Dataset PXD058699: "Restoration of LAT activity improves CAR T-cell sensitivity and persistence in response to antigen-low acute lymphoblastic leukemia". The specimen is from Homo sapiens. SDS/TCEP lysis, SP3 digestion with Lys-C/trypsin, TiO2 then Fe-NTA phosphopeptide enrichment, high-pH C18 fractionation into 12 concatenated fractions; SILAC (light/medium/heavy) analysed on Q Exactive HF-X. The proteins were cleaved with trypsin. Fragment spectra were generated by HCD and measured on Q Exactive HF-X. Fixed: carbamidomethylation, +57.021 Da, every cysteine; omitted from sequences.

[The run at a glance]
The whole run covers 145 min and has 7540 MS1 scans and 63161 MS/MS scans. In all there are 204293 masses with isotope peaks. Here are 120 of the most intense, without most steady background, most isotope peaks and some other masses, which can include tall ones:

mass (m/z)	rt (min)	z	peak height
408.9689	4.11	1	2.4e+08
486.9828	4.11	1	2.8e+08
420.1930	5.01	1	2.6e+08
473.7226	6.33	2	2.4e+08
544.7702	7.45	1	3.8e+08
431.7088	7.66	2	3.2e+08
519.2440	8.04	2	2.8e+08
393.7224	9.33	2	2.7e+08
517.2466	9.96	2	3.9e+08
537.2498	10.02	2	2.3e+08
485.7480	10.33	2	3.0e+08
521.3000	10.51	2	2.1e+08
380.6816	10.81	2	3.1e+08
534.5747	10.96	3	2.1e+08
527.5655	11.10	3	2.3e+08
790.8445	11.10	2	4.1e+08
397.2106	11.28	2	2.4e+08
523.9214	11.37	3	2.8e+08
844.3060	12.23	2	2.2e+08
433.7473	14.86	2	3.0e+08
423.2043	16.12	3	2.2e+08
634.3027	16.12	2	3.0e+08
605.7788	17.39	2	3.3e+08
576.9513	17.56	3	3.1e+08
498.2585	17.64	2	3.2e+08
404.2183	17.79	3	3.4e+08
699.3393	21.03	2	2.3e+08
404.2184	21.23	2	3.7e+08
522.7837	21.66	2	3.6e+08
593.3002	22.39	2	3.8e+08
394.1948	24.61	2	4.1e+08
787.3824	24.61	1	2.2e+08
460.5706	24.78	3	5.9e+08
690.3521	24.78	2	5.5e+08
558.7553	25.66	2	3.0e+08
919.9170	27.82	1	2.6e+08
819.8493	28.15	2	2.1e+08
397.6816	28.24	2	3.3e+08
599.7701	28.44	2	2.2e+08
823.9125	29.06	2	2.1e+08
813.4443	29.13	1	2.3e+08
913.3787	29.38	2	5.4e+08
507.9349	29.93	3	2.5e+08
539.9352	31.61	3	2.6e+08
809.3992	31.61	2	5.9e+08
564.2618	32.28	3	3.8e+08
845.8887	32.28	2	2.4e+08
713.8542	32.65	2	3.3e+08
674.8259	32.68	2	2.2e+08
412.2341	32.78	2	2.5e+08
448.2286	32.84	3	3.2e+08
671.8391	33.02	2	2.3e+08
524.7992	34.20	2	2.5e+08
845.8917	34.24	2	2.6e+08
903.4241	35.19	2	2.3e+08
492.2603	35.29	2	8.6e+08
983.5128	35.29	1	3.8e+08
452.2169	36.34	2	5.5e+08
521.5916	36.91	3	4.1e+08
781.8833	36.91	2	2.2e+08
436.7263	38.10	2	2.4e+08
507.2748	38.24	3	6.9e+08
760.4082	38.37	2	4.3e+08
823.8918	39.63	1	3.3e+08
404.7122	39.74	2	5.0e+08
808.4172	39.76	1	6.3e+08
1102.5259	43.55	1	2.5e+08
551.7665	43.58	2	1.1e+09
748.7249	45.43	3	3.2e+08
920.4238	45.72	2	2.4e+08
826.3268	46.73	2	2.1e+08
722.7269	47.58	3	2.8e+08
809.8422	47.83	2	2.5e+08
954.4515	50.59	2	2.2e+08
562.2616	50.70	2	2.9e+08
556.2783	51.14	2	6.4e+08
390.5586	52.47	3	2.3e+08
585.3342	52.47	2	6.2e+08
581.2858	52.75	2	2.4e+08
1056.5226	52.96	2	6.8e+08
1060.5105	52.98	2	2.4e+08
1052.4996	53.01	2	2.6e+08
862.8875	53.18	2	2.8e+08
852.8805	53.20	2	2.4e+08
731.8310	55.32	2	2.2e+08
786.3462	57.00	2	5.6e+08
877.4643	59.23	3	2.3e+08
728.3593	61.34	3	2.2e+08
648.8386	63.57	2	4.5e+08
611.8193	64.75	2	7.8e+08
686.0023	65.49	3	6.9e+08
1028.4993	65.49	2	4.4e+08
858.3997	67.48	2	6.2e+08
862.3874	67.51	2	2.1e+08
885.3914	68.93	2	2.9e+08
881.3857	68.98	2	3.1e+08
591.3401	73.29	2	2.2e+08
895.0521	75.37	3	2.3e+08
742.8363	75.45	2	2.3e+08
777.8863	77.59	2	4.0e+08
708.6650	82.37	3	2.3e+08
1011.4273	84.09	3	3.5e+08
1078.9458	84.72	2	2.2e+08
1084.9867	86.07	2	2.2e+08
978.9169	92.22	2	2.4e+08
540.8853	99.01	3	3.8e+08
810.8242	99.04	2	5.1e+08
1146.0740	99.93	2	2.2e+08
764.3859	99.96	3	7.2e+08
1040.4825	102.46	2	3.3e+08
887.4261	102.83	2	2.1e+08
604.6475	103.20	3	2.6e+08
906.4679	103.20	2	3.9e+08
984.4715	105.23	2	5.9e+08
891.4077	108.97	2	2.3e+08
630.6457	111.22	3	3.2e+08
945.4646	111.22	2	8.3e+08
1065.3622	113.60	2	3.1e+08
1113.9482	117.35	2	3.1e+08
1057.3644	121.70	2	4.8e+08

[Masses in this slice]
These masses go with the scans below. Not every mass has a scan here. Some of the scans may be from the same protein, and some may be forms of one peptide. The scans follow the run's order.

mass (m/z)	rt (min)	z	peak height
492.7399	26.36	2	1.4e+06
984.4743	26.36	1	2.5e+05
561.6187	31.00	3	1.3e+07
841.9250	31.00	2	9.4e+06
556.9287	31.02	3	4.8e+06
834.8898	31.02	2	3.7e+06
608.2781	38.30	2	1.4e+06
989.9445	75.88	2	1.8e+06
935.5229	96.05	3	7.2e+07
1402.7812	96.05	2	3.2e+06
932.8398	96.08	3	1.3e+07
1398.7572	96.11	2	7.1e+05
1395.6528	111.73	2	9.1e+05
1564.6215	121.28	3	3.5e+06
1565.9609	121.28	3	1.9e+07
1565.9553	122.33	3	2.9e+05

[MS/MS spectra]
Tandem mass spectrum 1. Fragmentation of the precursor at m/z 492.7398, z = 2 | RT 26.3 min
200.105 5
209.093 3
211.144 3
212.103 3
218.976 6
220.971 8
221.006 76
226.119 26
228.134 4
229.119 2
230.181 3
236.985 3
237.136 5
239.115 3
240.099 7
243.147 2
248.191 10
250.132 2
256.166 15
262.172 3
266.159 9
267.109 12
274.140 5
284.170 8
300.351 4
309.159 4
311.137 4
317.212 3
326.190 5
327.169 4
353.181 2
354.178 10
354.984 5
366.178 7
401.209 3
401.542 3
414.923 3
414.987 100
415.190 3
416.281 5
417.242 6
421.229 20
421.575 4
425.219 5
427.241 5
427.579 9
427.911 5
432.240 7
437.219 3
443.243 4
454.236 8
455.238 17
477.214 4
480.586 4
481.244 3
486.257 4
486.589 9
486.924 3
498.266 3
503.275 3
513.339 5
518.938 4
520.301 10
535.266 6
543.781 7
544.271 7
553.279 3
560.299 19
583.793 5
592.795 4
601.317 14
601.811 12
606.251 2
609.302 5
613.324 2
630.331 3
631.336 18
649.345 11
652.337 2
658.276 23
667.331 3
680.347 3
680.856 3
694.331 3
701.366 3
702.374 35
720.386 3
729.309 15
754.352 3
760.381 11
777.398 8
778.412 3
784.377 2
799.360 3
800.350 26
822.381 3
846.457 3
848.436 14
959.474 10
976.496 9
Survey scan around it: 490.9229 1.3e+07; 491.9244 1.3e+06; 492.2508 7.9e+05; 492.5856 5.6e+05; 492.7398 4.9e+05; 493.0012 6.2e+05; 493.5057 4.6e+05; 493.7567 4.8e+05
Ion assignments:
m/z 200.105: AAG internal
m/z 230.181: y2-H2O
m/z 248.191: y2
m/z 256.166: b3
m/z 317.212: y3-H3PO4
m/z 415.190: y3
m/z 432.240: y4-H3PO4
m/z 503.275: y5-H3PO4
m/z 560.299: y6-H3PO4
m/z 631.336: y7-H3PO4
m/z 658.276: y6
m/z 702.374: y8-H3PO4
m/z 729.309: y7
m/z 800.350: y8
Suggested sequence: ALAAGADS[+79.9663]PK[+4.0251] (high, 99%)
Source protein: TBC1 domain family member 10B (TBC1D10B, Q4KMP7)

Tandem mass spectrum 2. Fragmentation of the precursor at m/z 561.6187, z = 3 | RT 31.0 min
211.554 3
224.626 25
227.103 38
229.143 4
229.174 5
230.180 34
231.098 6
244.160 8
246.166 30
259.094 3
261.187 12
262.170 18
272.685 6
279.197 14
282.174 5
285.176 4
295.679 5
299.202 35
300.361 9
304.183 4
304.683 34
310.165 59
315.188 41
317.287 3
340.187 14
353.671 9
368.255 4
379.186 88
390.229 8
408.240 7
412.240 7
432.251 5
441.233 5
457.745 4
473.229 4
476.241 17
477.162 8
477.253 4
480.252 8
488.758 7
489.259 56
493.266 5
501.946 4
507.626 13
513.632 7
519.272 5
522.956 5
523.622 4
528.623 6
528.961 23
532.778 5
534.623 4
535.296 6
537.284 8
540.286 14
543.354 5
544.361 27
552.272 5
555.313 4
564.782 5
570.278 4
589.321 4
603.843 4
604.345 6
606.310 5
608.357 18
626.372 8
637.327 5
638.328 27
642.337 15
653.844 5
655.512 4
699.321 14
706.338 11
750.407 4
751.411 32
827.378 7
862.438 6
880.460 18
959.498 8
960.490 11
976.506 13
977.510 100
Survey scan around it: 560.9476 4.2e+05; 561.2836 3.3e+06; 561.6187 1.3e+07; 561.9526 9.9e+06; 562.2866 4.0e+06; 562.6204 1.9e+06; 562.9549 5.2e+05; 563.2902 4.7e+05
Ion assignments:
m/z 227.103: PE internal
m/z 230.180: PK[+4.0251] internal
m/z 231.098: TE internal
m/z 246.166: b2-CH4SO
m/z 259.094: EE internal
m/z 261.187: y2-H2O
m/z 262.170: y2-NH3
m/z 279.197: y2
m/z 282.174: a2
m/z 304.683: b5-H3PO4^2+
m/z 310.165: b2
m/z 340.187: PEL internal
m/z 353.671: b5^2+
m/z 379.186: b3-H3PO4
m/z 390.229: y3-H2O
m/z 408.240: y3
m/z 441.233: PELT internal
m/z 476.241: b4-H3PO4
m/z 477.162: b3
m/z 480.252: y8-H2O^2+
m/z 489.259: y8^2+
m/z 519.272: y4-H2O
m/z 528.961: precursor-H3PO4^3+
m/z 537.284: y4
m/z 540.286: precursor-CH4SO^3+
m/z 555.313: y9^2+
m/z 564.782: b9-H2O^2+
m/z 570.278: PELTE internal
m/z 589.321: b10-H3PO4^2+
m/z 603.843: y10^2+
m/z 604.345: y10^2+ isotope
m/z 608.357: b5-H3PO4
m/z 638.328: y5
m/z 642.337: b5-CH4SO
m/z 653.844: b11-H3PO4^2+
m/z 699.321: PELTEE internal
m/z 706.338: b5
m/z 751.411: y6
m/z 862.438: y7-H2O
m/z 880.460: y7
m/z 959.498: y8-H2O
m/z 960.490: y8-NH3
m/z 977.510: y8
Suggested sequence: R[+6.0201]M[+15.9949]S[+79.9663]PK[+4.0251]PELTEEQK[+4.0251] (high, 99%)
Source protein: Centrin-2 (CETN2, P41208)

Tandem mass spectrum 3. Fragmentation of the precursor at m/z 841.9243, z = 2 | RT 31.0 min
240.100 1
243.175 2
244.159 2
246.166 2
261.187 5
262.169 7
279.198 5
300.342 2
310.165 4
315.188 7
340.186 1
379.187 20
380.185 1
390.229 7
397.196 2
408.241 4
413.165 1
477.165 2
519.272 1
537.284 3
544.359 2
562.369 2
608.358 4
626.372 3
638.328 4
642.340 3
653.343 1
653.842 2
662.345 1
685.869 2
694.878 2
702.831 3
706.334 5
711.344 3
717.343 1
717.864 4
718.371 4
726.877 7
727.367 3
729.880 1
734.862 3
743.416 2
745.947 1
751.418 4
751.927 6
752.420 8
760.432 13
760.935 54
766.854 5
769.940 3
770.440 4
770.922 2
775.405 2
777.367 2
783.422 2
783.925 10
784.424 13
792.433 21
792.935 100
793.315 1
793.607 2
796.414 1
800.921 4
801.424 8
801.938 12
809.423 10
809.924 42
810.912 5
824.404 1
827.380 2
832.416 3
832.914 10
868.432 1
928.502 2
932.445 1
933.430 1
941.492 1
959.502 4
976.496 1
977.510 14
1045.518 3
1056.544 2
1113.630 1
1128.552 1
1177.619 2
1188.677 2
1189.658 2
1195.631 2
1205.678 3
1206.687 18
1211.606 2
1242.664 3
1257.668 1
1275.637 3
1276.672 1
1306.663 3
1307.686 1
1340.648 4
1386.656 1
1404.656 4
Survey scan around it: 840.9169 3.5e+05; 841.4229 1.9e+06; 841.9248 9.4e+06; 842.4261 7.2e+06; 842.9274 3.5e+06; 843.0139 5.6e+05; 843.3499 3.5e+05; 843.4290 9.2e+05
The same neutral mass as scan 2, in a different charge state and at about the same time. The peaks in common include that scan's b3, b5, y2, y3, y4, y5, y6 and y8.
Ion assignments:
m/z 246.166: b2-CH4SO
m/z 261.187: y2-H2O
m/z 262.169: y2-NH3
m/z 279.198: y2
m/z 310.165: b2
m/z 340.186: PEL internal
m/z 379.187: b3-H3PO4
m/z 390.229: y3-H2O
m/z 408.241: y3
m/z 413.165: b3-CH4SO
m/z 477.165: b3
m/z 519.272: y4-H2O
m/z 537.284: y4
m/z 608.358: b5-H3PO4
m/z 638.328: y5
m/z 642.340: b5-CH4SO
m/z 653.842: b11-H3PO4^2+
m/z 702.831: b11^2+
m/z 706.334: b5
m/z 717.864: b12-H3PO4^2+
m/z 718.371: b12-H3PO4^2+ isotope
m/z 751.418: y6
m/z 766.854: b12^2+
m/z 792.935: precursor-H3PO4^2+
m/z 809.924: precursor-CH4SO^2+
m/z 832.914: precursor-H2O^2+
m/z 868.432: b7-CH4SO
m/z 959.502: y8-H2O
m/z 977.510: y8
m/z 1045.518: b8
m/z 1128.552: b9-H2O
m/z 1188.677: y10-H2O
m/z 1189.658: y10-NH3
m/z 1206.687: y10
m/z 1211.606: b10-CH4SO
m/z 1340.648: b11-CH4SO
m/z 1404.656: b11
Suggested sequence: R[+6.0201]M[+15.9949]S[+79.9663]PK[+4.0251]PELTEEQK[+4.0251] (high, 99%)
Source protein: Centrin-2 (CETN2, P41208)

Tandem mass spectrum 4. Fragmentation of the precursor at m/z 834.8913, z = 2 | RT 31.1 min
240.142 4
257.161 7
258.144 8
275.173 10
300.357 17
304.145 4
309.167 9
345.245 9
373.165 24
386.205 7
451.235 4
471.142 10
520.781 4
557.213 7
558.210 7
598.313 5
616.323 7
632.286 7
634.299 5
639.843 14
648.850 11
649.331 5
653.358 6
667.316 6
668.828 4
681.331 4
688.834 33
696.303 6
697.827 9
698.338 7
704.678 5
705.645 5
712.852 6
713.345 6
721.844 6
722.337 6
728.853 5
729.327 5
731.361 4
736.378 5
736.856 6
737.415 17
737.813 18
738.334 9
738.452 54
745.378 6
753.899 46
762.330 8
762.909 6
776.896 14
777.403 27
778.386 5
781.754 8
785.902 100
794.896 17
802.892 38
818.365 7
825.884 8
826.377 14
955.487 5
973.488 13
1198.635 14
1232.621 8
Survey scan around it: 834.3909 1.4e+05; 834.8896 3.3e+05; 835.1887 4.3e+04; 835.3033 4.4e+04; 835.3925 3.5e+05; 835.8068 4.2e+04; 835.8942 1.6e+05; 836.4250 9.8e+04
Ion assignments:
m/z 257.161: y2-H2O
m/z 258.144: y2-NH3
m/z 275.173: y2
m/z 304.145: b2
m/z 373.165: b3-H3PO4
m/z 386.205: y3-H2O
m/z 471.142: b3
m/z 598.313: b5-H3PO4
m/z 712.852: b12-H3PO4^2+
m/z 785.902: precursor-H3PO4^2+
m/z 802.892: precursor-CH4SO^2+
m/z 825.884: precursor-H2O^2+
m/z 826.377: precursor-NH3^2+
m/z 973.488: y8
m/z 1198.635: y10
Suggested sequence: RM[+15.9949]S[+79.9663]PKPELTEEQK (high, 99%)
Source protein: Centrin-2 (CETN2, P41208)

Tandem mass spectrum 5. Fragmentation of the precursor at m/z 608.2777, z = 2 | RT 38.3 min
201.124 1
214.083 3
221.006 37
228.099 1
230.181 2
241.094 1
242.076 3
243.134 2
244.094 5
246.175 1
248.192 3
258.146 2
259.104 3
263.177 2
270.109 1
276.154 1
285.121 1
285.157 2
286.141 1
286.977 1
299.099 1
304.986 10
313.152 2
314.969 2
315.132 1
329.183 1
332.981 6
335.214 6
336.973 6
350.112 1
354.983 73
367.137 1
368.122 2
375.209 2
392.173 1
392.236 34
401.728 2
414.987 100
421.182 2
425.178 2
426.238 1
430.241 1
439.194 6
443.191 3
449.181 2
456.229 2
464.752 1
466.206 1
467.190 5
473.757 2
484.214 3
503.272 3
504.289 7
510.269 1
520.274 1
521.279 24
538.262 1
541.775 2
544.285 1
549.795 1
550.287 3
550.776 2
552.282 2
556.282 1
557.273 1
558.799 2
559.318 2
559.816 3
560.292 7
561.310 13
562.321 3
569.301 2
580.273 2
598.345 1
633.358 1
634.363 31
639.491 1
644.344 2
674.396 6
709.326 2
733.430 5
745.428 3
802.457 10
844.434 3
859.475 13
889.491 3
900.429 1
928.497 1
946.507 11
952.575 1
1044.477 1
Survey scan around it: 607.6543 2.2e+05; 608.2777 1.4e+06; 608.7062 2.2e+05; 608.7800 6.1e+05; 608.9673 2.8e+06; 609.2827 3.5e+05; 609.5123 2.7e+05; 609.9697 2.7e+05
Ion assignments:
m/z 241.094: b3-H2O
m/z 242.076: b3-NH3
m/z 259.104: b3
m/z 299.099: b4-NH3
m/z 335.214: y3
m/z 375.209: y4-NH3
m/z 392.236: y4
m/z 401.728: y8-H3PO4^2+
m/z 430.241: y9-H3PO4^2+
m/z 473.757: y10-H3PO4^2+
m/z 484.214: b6-H3PO4
m/z 503.272: y5-H2O
m/z 521.279: y5
m/z 634.363: y6
m/z 733.430: y7
m/z 802.457: y8-H3PO4
m/z 859.475: y9-H3PO4
m/z 900.429: y8
m/z 946.507: y10-H3PO4
m/z 1044.477: y10
Suggested sequence: GNSGS[+79.9663]VLEGPGR[+6.0201] (high, 99%)
Source protein: Homeodomain-interacting protein kinase 1 (HIPK1, Q86Z02)

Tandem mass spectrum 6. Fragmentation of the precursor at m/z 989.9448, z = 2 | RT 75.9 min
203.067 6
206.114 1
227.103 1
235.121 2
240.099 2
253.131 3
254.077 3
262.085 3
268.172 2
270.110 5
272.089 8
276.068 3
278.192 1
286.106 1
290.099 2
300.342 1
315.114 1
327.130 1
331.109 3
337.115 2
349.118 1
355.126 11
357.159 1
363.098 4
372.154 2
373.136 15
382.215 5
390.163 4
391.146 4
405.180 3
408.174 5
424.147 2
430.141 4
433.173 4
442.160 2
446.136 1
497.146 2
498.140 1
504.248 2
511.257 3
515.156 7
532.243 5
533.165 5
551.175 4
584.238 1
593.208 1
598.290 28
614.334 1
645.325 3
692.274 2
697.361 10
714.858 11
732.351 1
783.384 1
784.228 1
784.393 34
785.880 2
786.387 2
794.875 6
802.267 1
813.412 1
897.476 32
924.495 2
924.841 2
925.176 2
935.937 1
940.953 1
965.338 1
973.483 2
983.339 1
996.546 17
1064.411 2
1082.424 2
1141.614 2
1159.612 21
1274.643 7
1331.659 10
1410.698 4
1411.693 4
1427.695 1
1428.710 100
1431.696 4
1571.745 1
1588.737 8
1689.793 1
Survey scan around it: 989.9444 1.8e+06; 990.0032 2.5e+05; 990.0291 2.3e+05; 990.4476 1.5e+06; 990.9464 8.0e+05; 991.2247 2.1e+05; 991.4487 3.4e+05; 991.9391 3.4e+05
Ion assignments:
m/z 203.067: b2
m/z 262.085: TC internal
m/z 268.172: y2
m/z 270.110: PGD internal
m/z 272.089: b3-H2O
m/z 290.099: b3
m/z 315.114: CPG internal
m/z 331.109: STC-H2O internal
m/z 349.118: STC internal
m/z 373.136: b4-H2O
m/z 382.215: y3
m/z 391.146: b4
m/z 430.141: CPGD internal
m/z 433.173: PGDY internal
m/z 511.257: y4
m/z 532.243: PGDYV internal
m/z 533.165: b5-H2O
m/z 551.175: b5
m/z 598.290: y5
m/z 645.325: PGDYVL internal
m/z 697.361: y6
m/z 714.858: y13^2+
m/z 784.393: y7
m/z 794.875: y14^2+
m/z 802.267: b8-H2O
m/z 897.476: y8
m/z 965.338: b9-H2O
m/z 983.339: b9
m/z 996.546: y9
m/z 1064.411: b10-H2O
m/z 1159.612: y10
m/z 1274.643: y11
m/z 1331.659: y12
m/z 1410.698: y13-H2O
m/z 1411.693: y13-NH3
m/z 1428.710: y13
m/z 1588.737: y14
m/z 1689.793: y15
Suggested sequence: DSSTCPGDYVLSVSENSR[+6.0201] (high, 99%)
Source protein: Crk-like protein (CRKL, P46109)

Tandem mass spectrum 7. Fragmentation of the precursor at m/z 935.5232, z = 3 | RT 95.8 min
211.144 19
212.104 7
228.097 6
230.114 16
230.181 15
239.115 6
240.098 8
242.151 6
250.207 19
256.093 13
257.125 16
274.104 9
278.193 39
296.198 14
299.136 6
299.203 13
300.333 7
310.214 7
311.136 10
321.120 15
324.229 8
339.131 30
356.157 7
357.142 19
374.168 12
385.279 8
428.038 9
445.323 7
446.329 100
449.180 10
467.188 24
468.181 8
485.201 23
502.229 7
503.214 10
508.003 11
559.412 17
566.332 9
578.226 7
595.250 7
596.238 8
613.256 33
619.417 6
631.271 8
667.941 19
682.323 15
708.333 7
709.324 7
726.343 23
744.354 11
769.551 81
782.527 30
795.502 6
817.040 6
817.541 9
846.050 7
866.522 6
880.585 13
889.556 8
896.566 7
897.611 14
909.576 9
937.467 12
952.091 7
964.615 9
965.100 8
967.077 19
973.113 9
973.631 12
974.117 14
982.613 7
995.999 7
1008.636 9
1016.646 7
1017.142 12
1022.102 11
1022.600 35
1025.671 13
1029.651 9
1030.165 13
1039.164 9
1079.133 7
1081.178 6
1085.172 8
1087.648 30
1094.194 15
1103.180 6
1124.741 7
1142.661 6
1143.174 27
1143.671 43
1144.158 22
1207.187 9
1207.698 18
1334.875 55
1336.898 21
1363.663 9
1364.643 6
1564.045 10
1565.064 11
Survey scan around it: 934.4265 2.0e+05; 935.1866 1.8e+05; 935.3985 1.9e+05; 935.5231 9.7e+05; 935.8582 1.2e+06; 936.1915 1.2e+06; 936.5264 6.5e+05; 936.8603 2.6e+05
Ion assignments:
m/z 211.144: PL internal
m/z 212.104: TQ-H2O internal
m/z 230.114: TQ internal
m/z 230.181: PK[+4.0251] internal
m/z 242.151: QL internal
m/z 250.207: y2
m/z 256.093: b3-H2O
m/z 257.125: QQ internal
m/z 274.104: b3
m/z 296.198: PVV internal
m/z 310.214: PLV internal
m/z 324.229: PIL internal
m/z 357.142: b4-H2O
m/z 374.168: GSTQ internal
m/z 385.279: y7^2+
m/z 446.329: y4
m/z 485.201: b5-H2O
m/z 503.214: b5
m/z 559.412: y5
m/z 566.332: PLVQQ internal
m/z 613.256: b6-H2O
m/z 619.417: y11^2+
m/z 631.271: b6
m/z 667.941: y12^2+
m/z 726.343: b7-H2O
m/z 744.354: b7
m/z 769.551: y7
m/z 782.527: y14^2+
m/z 817.040: y15-H3PO4^2+
m/z 817.541: y15-H3PO4^2+ isotope
m/z 880.585: y8-NH3
m/z 897.611: y8
m/z 967.077: y17^2+
m/z 1008.636: y9-NH3
m/z 1022.102: y18-H2O^2+
m/z 1022.600: y18-NH3^2+
m/z 1025.671: y9
m/z 1079.133: y19-NH3^2+
m/z 1087.648: y19^2+
m/z 1124.741: y10
m/z 1142.661: y20-H2O^2+
m/z 1207.187: y21-NH3^2+
m/z 1207.698: y21-NH3^2+ isotope
m/z 1334.875: y12
m/z 1564.045: y14
Suggested sequence: EGSTQQLQTTS[+79.9663]PK[+4.0251]PLVQQPILPVVK[+4.0251] (fairly high, 95%)
Source protein: Isoform 3 of RNA-binding protein 26 (RBM26, Q5T8P6-3)

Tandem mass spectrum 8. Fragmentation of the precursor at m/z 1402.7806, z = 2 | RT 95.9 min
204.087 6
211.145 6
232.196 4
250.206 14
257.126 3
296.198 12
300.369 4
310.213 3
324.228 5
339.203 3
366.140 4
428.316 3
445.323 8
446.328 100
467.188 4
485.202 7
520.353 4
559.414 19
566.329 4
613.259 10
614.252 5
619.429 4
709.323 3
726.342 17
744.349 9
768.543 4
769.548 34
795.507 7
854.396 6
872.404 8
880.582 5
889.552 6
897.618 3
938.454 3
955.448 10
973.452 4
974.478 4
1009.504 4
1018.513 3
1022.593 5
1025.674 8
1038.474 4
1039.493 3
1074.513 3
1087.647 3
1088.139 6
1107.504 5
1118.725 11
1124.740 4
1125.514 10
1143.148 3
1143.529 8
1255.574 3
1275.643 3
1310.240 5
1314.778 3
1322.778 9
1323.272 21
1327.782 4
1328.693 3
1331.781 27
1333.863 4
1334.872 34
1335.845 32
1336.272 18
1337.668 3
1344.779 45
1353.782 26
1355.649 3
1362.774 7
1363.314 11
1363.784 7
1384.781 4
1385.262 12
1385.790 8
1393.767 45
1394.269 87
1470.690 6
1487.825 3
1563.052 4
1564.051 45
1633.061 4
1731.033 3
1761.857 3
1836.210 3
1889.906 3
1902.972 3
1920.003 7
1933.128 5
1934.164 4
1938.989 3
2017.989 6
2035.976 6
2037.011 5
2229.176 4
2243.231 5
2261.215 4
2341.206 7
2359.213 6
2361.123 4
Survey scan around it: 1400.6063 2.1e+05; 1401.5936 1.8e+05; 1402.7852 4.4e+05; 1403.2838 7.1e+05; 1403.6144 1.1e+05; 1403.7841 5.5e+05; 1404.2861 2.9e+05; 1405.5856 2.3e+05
The same neutral mass as scan 7, in a different charge state and at about the same time. Recurring here: that scan's y5, y7, y8, y9, y10, y12, y14 and y19^2+.
Ion assignments:
m/z 211.145: PL internal
m/z 232.196: y2-H2O
m/z 250.206: y2
m/z 257.126: QQ internal
m/z 296.198: PVV internal
m/z 310.213: PLV internal
m/z 324.228: PIL internal
m/z 339.203: QPI internal
m/z 428.316: y4-H2O
m/z 446.328: y4
m/z 485.202: b5-H2O
m/z 520.353: PILPV internal
m/z 559.414: y5
m/z 566.329: PLVQQ internal
m/z 613.259: b6-H2O
m/z 614.252: b6-NH3
m/z 726.342: b7-H2O
m/z 744.349: b7
m/z 769.548: y7
m/z 854.396: b8-H2O
m/z 872.404: b8
m/z 880.582: y8-NH3
m/z 897.618: y8
m/z 955.448: b9-H2O
m/z 973.452: b9
m/z 1009.504: b18-H2O^2+
m/z 1018.513: b18^2+
m/z 1022.593: y18-NH3^2+
m/z 1025.674: y9
m/z 1074.513: b10
m/z 1087.647: y19^2+
m/z 1088.139: y19^2+ isotope
m/z 1124.740: y10
m/z 1143.148: y20-NH3^2+
m/z 1143.529: b11-H3PO4
m/z 1334.872: y12
m/z 1353.782: precursor-H3PO4^2+
m/z 1393.767: precursor-H2O^2+
m/z 1394.269: precursor-NH3^2+
m/z 1470.690: b13
m/z 1564.051: y14
m/z 1633.061: y15-H3PO4
m/z 1731.033: y15
m/z 1761.857: b16-H2O
m/z 1889.906: b17-H2O
m/z 1933.128: y17
m/z 2017.989: b18-H2O
m/z 2035.976: b18
m/z 2261.215: b21-H3PO4
m/z 2341.206: b21-H2O
m/z 2359.213: b21
Suggested sequence: EGSTQQLQTTS[+79.9663]PK[+4.0251]PLVQQPILPVVK[+4.0251] (high, 99%)
Source protein: Isoform 3 of RNA-binding protein 26 (RBM26, Q5T8P6-3)

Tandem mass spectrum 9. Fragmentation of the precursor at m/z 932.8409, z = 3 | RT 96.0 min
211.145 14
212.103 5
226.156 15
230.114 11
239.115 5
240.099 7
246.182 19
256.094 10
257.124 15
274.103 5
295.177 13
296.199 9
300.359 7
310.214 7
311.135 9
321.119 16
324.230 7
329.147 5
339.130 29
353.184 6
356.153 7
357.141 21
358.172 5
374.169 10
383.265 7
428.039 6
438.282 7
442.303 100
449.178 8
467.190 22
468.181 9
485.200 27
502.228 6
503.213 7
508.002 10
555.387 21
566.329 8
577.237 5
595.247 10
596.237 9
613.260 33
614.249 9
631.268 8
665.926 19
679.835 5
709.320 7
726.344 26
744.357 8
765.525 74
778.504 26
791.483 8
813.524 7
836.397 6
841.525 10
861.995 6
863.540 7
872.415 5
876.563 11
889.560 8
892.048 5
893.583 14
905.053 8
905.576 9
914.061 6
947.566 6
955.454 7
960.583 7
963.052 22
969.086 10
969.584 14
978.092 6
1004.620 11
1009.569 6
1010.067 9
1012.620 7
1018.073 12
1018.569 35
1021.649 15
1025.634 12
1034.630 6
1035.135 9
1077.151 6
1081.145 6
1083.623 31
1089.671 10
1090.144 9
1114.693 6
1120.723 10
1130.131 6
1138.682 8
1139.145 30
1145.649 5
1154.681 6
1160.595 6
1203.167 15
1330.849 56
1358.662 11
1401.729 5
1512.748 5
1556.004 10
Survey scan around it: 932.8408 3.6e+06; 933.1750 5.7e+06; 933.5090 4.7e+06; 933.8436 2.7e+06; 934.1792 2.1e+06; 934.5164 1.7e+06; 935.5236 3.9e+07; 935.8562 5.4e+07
Relative to scan 8, the neutral mass is about 8.05 Da lighter. Shared peaks include scan 8's b7 and b8. Shifted by that mass, divided by the ion's charge: scan 8's y14 to 1556.004, y19^2+ to 1083.623.
Ion assignments:
m/z 211.145: PL internal
m/z 212.103: TQ-H2O internal
m/z 226.156: PK internal
m/z 230.114: TQ internal
m/z 246.182: y2
m/z 256.094: b3-H2O
m/z 257.124: QQ internal
m/z 274.103: b3
m/z 296.199: PVV internal
m/z 310.214: PLV internal
m/z 324.230: PIL internal
m/z 357.141: b4-H2O
m/z 358.172: TQQ internal
m/z 374.169: GSTQ internal
m/z 383.265: y7^2+
m/z 442.303: y4
m/z 485.200: b5-H2O
m/z 503.213: b5
m/z 555.387: y5
m/z 566.329: PLVQQ internal
m/z 613.260: b6-H2O
m/z 614.249: b6-NH3
m/z 631.268: b6
m/z 665.926: y12^2+
m/z 726.344: b7-H2O
m/z 744.357: b7
m/z 765.525: y7
m/z 778.504: y14^2+
m/z 861.995: y15^2+
m/z 863.540: y16-H3PO4^2+
m/z 872.415: b8
m/z 876.563: y8-NH3
m/z 893.583: y8
m/z 914.061: y17-H3PO4^2+
m/z 955.454: b9-H2O
m/z 963.052: y17^2+
m/z 978.092: y18-H3PO4^2+
m/z 1004.620: y9-NH3
m/z 1018.073: y18-H2O^2+
m/z 1018.569: y18-NH3^2+
m/z 1021.649: y9
m/z 1034.630: y19-H3PO4^2+
m/z 1035.135: y19-H3PO4^2+ isotope
m/z 1083.623: y19^2+
m/z 1120.723: y10
m/z 1139.145: y20-NH3^2+
m/z 1203.167: y21-NH3^2+
m/z 1330.849: y12
m/z 1556.004: y14
Suggested sequence: EGSTQQLQTTS[+79.9663]PKPLVQQPILPVVK (fairly high, 90%); or EGSTQQLQTT[+79.9663]SPKPLVQQPILPVVK (very low, 5%)
Too few site-determining ions to place the modification firmly.
Source protein: Isoform 3 of RNA-binding protein 26 (RBM26, Q5T8P6-3)

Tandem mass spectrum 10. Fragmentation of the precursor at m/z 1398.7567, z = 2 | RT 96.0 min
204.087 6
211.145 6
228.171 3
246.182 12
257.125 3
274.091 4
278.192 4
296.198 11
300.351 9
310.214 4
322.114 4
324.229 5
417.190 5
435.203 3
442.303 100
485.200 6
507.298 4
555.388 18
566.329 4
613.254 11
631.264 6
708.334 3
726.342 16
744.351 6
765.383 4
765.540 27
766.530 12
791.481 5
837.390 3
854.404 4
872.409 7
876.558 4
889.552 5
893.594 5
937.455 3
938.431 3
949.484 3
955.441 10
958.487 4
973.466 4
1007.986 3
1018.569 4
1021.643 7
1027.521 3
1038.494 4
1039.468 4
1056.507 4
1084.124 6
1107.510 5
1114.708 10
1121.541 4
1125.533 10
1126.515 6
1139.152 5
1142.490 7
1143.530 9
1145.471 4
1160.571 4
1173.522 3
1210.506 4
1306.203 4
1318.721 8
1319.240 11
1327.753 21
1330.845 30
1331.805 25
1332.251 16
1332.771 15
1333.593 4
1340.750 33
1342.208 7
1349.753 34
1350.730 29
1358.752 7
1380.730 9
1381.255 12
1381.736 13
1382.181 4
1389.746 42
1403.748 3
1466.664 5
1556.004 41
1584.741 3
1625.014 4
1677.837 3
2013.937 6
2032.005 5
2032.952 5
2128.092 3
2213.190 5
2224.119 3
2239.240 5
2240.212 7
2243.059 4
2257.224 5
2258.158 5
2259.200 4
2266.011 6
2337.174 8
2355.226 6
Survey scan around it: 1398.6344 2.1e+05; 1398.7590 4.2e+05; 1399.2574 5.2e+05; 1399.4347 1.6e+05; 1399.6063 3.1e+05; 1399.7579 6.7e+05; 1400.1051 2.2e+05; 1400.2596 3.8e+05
Same neutral mass as scan 9, in a different charge state and at about the same time. Recurring here: that scan's b8, y2, y4, y5, y8, y9, y12 and y14.
Ion assignments:
m/z 211.145: PL internal
m/z 228.171: y2-H2O
m/z 246.182: y2
m/z 257.125: QQ internal
m/z 296.198: PVV internal
m/z 310.214: PLV internal
m/z 324.229: PIL internal
m/z 442.303: y4
m/z 485.200: b5-H2O
m/z 555.388: y5
m/z 566.329: PLVQQ internal
m/z 613.254: b6-H2O
m/z 631.264: b6
m/z 726.342: b7-H2O
m/z 744.351: b7
m/z 854.404: b8-H2O
m/z 872.409: b8
m/z 876.558: y8-NH3
m/z 893.594: y8
m/z 955.441: b9-H2O
m/z 973.466: b9
m/z 1007.986: b18-NH3^2+
m/z 1018.569: y18-NH3^2+
m/z 1021.643: y9
m/z 1056.507: b10-H2O
m/z 1121.541: b20^2+
m/z 1139.152: y20-NH3^2+
m/z 1143.530: b11-H3PO4
m/z 1330.845: y12
m/z 1349.753: precursor-H3PO4^2+
m/z 1389.746: precursor-H2O^2+
m/z 1466.664: b13
m/z 1556.004: y14
m/z 1625.014: y15-H3PO4
m/z 2013.937: b18-H2O
m/z 2032.005: b18
m/z 2224.119: b20-H2O
m/z 2257.224: b21-H3PO4
m/z 2337.174: b21-H2O
m/z 2355.226: b21
Suggested sequence: EGSTQQLQTTS[+79.9663]PKPLVQQPILPVVK (high, 98%)
Source protein: Isoform 3 of RNA-binding protein 26 (RBM26, Q5T8P6-3)

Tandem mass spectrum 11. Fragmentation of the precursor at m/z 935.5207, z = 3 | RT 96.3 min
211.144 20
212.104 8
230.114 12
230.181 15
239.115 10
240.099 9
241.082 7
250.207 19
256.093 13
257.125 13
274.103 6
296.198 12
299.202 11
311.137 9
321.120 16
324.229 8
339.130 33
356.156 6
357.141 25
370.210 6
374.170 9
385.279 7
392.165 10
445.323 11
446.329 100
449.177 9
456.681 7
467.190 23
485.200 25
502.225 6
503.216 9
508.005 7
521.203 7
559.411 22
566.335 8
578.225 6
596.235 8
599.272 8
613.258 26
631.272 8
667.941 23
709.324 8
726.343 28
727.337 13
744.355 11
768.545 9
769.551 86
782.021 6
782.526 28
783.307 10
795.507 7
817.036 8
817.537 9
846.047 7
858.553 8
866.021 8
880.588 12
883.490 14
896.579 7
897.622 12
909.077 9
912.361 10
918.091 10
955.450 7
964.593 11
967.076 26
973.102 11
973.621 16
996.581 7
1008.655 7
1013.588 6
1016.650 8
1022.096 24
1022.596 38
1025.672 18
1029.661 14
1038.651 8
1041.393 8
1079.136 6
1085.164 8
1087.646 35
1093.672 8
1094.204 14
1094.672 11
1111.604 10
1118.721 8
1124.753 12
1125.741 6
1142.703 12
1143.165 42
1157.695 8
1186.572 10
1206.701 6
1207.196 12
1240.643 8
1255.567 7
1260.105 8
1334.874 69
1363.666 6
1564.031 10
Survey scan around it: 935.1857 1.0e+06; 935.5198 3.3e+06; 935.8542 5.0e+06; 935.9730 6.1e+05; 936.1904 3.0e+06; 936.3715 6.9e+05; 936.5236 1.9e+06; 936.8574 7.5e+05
Same neutral mass as scan 8, in a different charge state and at about the same time. Shared peaks include scan 8's y5, y7, y8, y9, y10, y12, y14 and y19^2+.
Ion assignments:
m/z 211.144: PL internal
m/z 212.104: TQ-H2O internal
m/z 230.114: TQ internal
m/z 230.181: PK[+4.0251] internal
m/z 250.207: y2
m/z 256.093: b3-H2O
m/z 257.125: QQ internal
m/z 274.103: b3
m/z 296.198: PVV internal
m/z 324.229: PIL internal
m/z 357.141: b4-H2O
m/z 370.210: QQL internal
m/z 374.170: GSTQ internal
m/z 385.279: y7^2+
m/z 446.329: y4
m/z 485.200: b5-H2O
m/z 503.216: b5
m/z 559.411: y5
m/z 566.335: PLVQQ internal
m/z 613.258: b6-H2O
m/z 631.272: b6
m/z 667.941: y12^2+
m/z 726.343: b7-H2O
m/z 727.337: b7-NH3
m/z 744.355: b7
m/z 769.551: y7
m/z 782.526: y14^2+
m/z 817.036: y15-H3PO4^2+
m/z 817.537: y15-H3PO4^2+ isotope
m/z 866.021: y15^2+
m/z 880.588: y8-NH3
m/z 897.622: y8
m/z 918.091: y17-H3PO4^2+
m/z 955.450: b9-H2O
m/z 967.076: y17^2+
m/z 1008.655: y9-NH3
m/z 1022.096: y18-H2O^2+
m/z 1022.596: y18-NH3^2+
m/z 1025.672: y9
m/z 1038.651: y19-H3PO4^2+
m/z 1079.136: y19-NH3^2+
m/z 1087.646: y19^2+
m/z 1124.753: y10
m/z 1143.165: y20-NH3^2+
m/z 1206.701: y21-H2O^2+
m/z 1207.196: y21-NH3^2+
m/z 1334.874: y12
m/z 1564.031: y14
Suggested sequence: EGSTQQLQTTS[+79.9663]PK[+4.0251]PLVQQPILPVVK[+4.0251] (high, 98%)
Source protein: Isoform 3 of RNA-binding protein 26 (RBM26, Q5T8P6-3)

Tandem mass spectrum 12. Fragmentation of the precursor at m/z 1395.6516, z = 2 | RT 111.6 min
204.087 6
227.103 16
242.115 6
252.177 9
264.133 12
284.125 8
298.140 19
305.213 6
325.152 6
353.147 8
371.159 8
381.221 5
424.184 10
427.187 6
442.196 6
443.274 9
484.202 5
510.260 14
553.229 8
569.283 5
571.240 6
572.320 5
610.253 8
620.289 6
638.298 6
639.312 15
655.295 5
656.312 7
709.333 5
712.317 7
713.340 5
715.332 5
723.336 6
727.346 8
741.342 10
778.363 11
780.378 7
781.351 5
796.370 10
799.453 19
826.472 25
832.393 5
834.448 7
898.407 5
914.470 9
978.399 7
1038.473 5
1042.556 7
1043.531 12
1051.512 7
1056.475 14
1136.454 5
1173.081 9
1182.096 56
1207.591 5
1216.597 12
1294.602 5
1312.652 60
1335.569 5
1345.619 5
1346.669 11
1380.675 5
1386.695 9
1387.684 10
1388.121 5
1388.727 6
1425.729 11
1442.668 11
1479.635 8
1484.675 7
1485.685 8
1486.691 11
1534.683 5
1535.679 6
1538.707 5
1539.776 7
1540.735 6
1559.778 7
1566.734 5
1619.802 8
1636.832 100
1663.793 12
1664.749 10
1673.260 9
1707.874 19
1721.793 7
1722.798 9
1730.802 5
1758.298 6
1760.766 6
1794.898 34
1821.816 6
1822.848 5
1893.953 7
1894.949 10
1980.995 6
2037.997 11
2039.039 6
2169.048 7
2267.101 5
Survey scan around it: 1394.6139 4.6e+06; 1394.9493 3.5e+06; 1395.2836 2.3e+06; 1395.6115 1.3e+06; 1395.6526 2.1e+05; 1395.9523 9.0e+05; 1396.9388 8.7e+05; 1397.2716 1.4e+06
Ion assignments:
m/z 443.274: y3
m/z 572.320: y4
m/z 655.295: b6-H3PO4
m/z 712.317: b7-H3PO4
m/z 799.453: y6
m/z 898.407: b9-H3PO4
m/z 914.470: y7
m/z 1043.531: y8
m/z 1056.475: b11-H3PO4
m/z 1136.454: b11-H2O
m/z 1173.081: y22-H2O^2+
m/z 1182.096: y22^2+
m/z 1216.597: y23-H3PO4^2+
m/z 1312.652: y11
m/z 1346.669: precursor-H3PO4^2+
m/z 1380.675: b14-H3PO4
m/z 1425.729: y12
m/z 1539.776: y13
m/z 1619.802: y14-NH3
m/z 1636.832: y14
m/z 1707.874: y15
m/z 1794.898: y16
m/z 1893.953: y17
m/z 1894.949: y17 isotope
m/z 1980.995: y18
m/z 2037.997: y19
m/z 2169.048: y20
Suggested sequence: YPS[+79.9663]PPMGSVSAPNLPTAEDNLEYVR[+6.0201] (high, 98%)
Source protein: Crk-like protein (CRKL, P46109)

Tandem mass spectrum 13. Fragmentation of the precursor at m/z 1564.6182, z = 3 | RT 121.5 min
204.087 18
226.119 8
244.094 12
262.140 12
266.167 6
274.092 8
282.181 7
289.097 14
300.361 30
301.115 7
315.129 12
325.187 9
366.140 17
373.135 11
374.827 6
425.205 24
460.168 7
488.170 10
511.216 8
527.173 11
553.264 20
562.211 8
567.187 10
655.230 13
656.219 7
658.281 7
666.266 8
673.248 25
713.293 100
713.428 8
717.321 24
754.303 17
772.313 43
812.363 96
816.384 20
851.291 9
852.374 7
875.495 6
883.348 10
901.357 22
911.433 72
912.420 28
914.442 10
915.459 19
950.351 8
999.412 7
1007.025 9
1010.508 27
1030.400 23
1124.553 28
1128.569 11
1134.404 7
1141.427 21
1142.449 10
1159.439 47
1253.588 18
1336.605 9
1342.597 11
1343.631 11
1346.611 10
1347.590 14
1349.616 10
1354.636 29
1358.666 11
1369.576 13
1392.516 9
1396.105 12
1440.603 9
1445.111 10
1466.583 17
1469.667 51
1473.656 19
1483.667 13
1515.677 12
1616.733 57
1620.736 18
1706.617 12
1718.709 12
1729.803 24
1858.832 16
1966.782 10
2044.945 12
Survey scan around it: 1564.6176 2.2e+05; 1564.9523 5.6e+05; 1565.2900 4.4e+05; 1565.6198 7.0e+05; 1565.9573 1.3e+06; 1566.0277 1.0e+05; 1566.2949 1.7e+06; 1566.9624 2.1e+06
Ion assignments:
m/z 244.094: b3
m/z 262.140: y2
m/z 289.097: CQ internal
m/z 301.115: DGQ internal
m/z 315.129: EGQ internal
m/z 325.187: PLN internal
m/z 373.135: b4
m/z 425.205: y3
m/z 460.168: a5
m/z 488.170: b5
m/z 527.173: b6-H2O
m/z 553.264: y4
m/z 567.187: CQYD internal
m/z 655.230: b7-H2O
m/z 656.219: b7-NH3
m/z 673.248: b7
m/z 713.293: y5
m/z 754.303: b8-H2O
m/z 772.313: b8
m/z 812.363: y6
m/z 883.348: b9-H2O
m/z 901.357: b9
m/z 911.433: y7
m/z 1010.508: y8
m/z 1030.400: b10
m/z 1124.553: y9
m/z 1141.427: b11-H2O
m/z 1159.439: b11
m/z 1253.588: y10
m/z 1354.636: y11
m/z 1369.576: b13
m/z 1466.583: b14-NH3
m/z 1469.667: y12
m/z 1616.733: y13
m/z 1729.803: y14
Suggested sequence: DGAEDGQVEEEPLNS[+79.9663]EDDVS[+79.9663]DEEGQELFDTENVVVCQYDK (high, 99%)
Source protein: Transcription initiation factor IIA subunit 1 (GTF2A1, P52655)

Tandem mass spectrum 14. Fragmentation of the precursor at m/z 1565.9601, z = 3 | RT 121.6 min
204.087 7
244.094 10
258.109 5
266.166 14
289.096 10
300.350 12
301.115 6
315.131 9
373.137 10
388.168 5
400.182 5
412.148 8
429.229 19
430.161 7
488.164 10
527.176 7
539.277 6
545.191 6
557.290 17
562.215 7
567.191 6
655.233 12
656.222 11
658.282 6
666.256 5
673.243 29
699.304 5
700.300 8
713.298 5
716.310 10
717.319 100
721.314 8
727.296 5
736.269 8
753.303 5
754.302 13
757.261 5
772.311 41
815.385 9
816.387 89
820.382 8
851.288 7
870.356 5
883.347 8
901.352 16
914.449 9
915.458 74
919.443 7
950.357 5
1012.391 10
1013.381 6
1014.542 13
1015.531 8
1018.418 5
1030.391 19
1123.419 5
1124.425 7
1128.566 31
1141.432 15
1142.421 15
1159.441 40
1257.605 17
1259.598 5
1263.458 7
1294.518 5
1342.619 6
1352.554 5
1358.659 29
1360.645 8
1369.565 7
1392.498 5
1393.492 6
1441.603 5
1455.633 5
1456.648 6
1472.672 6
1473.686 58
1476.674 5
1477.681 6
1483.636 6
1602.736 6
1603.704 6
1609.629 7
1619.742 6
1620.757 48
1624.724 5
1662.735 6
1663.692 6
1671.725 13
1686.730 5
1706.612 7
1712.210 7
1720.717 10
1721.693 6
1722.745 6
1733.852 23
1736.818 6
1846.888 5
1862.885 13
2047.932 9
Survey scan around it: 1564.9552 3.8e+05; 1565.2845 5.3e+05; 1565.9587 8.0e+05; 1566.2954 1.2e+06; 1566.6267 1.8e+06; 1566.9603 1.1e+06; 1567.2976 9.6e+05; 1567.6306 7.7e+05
Relative to scan 13, the neutral mass is about 4.03 Da heavier. Recurring here: scan 13's b4, b5, b7, b8, b9, b10, b11 and b13. Moved by the same mass: that scan's y2 to 266.166, y3 to 429.229, y4 to 557.290, y5 to 717.319, y6 to 816.387.
Ion assignments:
m/z 244.094: b3
m/z 258.109: QE internal
m/z 266.166: y2
m/z 289.096: CQ internal
m/z 301.115: DGQ internal
m/z 315.131: EGQ internal
m/z 373.137: b4
m/z 388.168: VCQ internal
m/z 400.182: y6-NH3^2+
m/z 429.229: y3
m/z 430.161: EDGQ internal
m/z 488.164: b5
m/z 527.176: b6-H2O
m/z 539.277: y4-H2O
m/z 545.191: b6
m/z 557.290: y4
m/z 567.191: CQYD internal
m/z 655.233: b7-H2O
m/z 656.222: b7-NH3
m/z 673.243: b7
m/z 699.304: y5-H2O
m/z 700.300: y5-NH3
m/z 717.319: y5
m/z 754.302: b8-H2O
m/z 772.311: b8
m/z 816.387: y6
m/z 883.347: b9-H2O
m/z 901.352: b9
m/z 915.458: y7
m/z 1012.391: b10-H2O
m/z 1013.381: b10-NH3
m/z 1030.391: b10
m/z 1128.566: y9
m/z 1141.432: b11-H2O
m/z 1142.421: b11-NH3
m/z 1159.441: b11
m/z 1257.605: y10
m/z 1352.554: b13-NH3
m/z 1358.659: y11
m/z 1369.565: b13
m/z 1455.633: a14
m/z 1456.648: y12-NH3
m/z 1473.686: y12
m/z 1483.636: b14
m/z 1602.736: y13-H2O
m/z 1620.757: y13
m/z 1733.852: y14
m/z 1862.885: y15
Suggested sequence: DGAEDGQVEEEPLNS[+79.9663]EDDVS[+79.9663]DEEGQELFDTENVVVCQYDK[+4.0251] (high, 99%)
Source protein: Transcription initiation factor IIA subunit 1 (GTF2A1, P52655)

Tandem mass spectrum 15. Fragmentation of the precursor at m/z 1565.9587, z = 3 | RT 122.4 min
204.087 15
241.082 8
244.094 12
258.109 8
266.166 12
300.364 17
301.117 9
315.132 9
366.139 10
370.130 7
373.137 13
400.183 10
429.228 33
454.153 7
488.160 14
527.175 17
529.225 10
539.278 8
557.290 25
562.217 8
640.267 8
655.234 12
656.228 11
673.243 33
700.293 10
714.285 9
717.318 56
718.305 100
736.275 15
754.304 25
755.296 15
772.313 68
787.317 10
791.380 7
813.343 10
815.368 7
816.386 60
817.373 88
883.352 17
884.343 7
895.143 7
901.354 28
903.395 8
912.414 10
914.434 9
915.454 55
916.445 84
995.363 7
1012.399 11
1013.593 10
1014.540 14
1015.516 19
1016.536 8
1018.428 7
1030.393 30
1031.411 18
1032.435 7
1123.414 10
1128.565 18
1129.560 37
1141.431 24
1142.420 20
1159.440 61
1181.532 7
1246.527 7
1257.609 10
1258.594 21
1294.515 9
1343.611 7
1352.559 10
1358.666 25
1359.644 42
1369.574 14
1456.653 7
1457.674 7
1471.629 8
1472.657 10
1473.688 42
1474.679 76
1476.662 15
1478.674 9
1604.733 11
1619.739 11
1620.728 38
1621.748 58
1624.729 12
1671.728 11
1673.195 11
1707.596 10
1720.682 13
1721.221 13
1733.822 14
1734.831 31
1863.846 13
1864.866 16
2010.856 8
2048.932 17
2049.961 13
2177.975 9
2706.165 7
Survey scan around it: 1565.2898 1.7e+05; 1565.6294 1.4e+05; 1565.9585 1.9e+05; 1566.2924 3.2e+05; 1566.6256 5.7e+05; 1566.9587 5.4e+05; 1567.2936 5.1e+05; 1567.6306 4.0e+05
Same precursor as scan 14. Recurring here: that scan's y5, y6, y7, y9, y10, y11, y12 and y14.
Ion assignments:
m/z 244.094: b3
m/z 258.109: QE internal
m/z 266.166: y2
m/z 301.117: DGQ internal
m/z 315.132: EGQ internal
m/z 373.137: b4
m/z 400.183: y6-NH3^2+
m/z 429.228: y3
m/z 488.160: b5
m/z 527.175: b6-H2O
m/z 539.278: y4-H2O
m/z 557.290: y4
m/z 655.234: b7-H2O
m/z 673.243: b7
m/z 700.293: y5-NH3
m/z 717.318: y5
m/z 754.304: b8-H2O
m/z 772.313: b8
m/z 816.386: y6
m/z 883.352: b9-H2O
m/z 901.354: b9
m/z 915.454: y7
m/z 1012.399: b10-H2O
m/z 1030.393: b10
m/z 1128.565: y9
m/z 1141.431: b11-H2O
m/z 1142.420: b11-NH3
m/z 1159.440: b11
m/z 1257.609: y10
m/z 1352.559: b13-NH3
m/z 1358.666: y11
m/z 1369.574: b13
m/z 1456.653: y12-NH3
m/z 1473.688: y12
m/z 1720.682: y28^2+
m/z 1733.822: y14
Suggested sequence: DGAEDGQVEEEPLNS[+79.9663]EDDVS[+79.9663]DEEGQELFDTENVVVCQYDK[+4.0251] (high, 99%)
Source protein: Transcription initiation factor IIA subunit 1 (GTF2A1, P52655)

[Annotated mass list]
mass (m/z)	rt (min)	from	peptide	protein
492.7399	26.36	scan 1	ALAAGADS[+79.9663]PK[+4.0251]	TBC1D10B
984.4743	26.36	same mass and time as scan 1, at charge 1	ALAAGADS[+79.9663]PK[+4.0251]	TBC1D10B
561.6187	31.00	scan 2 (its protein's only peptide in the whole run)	R[+6.0201]M[+15.9949]S[+79.9663]PK[+4.0251]PELTEEQK[+4.0251]	CETN2 (rests on one peptide)
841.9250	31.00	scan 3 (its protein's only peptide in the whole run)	R[+6.0201]M[+15.9949]S[+79.9663]PK[+4.0251]PELTEEQK[+4.0251]	CETN2 (rests on one peptide)
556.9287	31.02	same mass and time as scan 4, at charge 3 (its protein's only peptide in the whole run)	RM[+15.9949]S[+79.9663]PKPELTEEQK	CETN2 (rests on one peptide)
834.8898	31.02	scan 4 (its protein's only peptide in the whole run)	RM[+15.9949]S[+79.9663]PKPELTEEQK	CETN2 (rests on one peptide)
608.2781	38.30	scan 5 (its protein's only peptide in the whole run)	GNSGS[+79.9663]VLEGPGR[+6.0201]	HIPK1 (rests on one peptide)
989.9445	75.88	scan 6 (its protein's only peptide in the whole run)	DSSTCPGDYVLSVSENSR[+6.0201]	CRKL (rests on one peptide)
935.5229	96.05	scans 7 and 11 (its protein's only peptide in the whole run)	EGSTQQLQTTS[+79.9663]PK[+4.0251]PLVQQPILPVVK[+4.0251]	RBM26 (rests on one peptide)
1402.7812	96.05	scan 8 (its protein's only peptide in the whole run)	EGSTQQLQTTS[+79.9663]PK[+4.0251]PLVQQPILPVVK[+4.0251]	RBM26 (rests on one peptide)
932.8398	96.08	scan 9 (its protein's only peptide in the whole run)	EGSTQQLQTTS[+79.9663]PKPLVQQPILPVVK (site uncertain)	RBM26 (rests on one peptide)
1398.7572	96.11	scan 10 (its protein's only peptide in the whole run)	EGSTQQLQTTS[+79.9663]PKPLVQQPILPVVK	RBM26 (rests on one peptide)
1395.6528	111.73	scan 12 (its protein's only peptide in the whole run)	YPS[+79.9663]PPMGSVSAPNLPTAEDNLEYVR[+6.0201]	CRKL (rests on one peptide)
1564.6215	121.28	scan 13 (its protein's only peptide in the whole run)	DGAEDGQVEEEPLNS[+79.9663]EDDVS[+79.9663]DEEGQELFDTENVVVCQYDK	GTF2A1 (rests on one peptide)
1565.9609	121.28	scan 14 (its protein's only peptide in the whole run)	DGAEDGQVEEEPLNS[+79.9663]EDDVS[+79.9663]DEEGQELFDTENVVVCQYDK[+4.0251]	GTF2A1 (rests on one peptide)
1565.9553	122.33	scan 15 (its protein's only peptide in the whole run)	DGAEDGQVEEEPLNS[+79.9663]EDDVS[+79.9663]DEEGQELFDTENVVVCQYDK[+4.0251]	GTF2A1 (rests on one peptide)

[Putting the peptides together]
- Scans 6 and 12: 2 peptides of Crk-like protein (CRKL, P46109). These scans cover residues 40-57 and 105-129 of its 303 residues.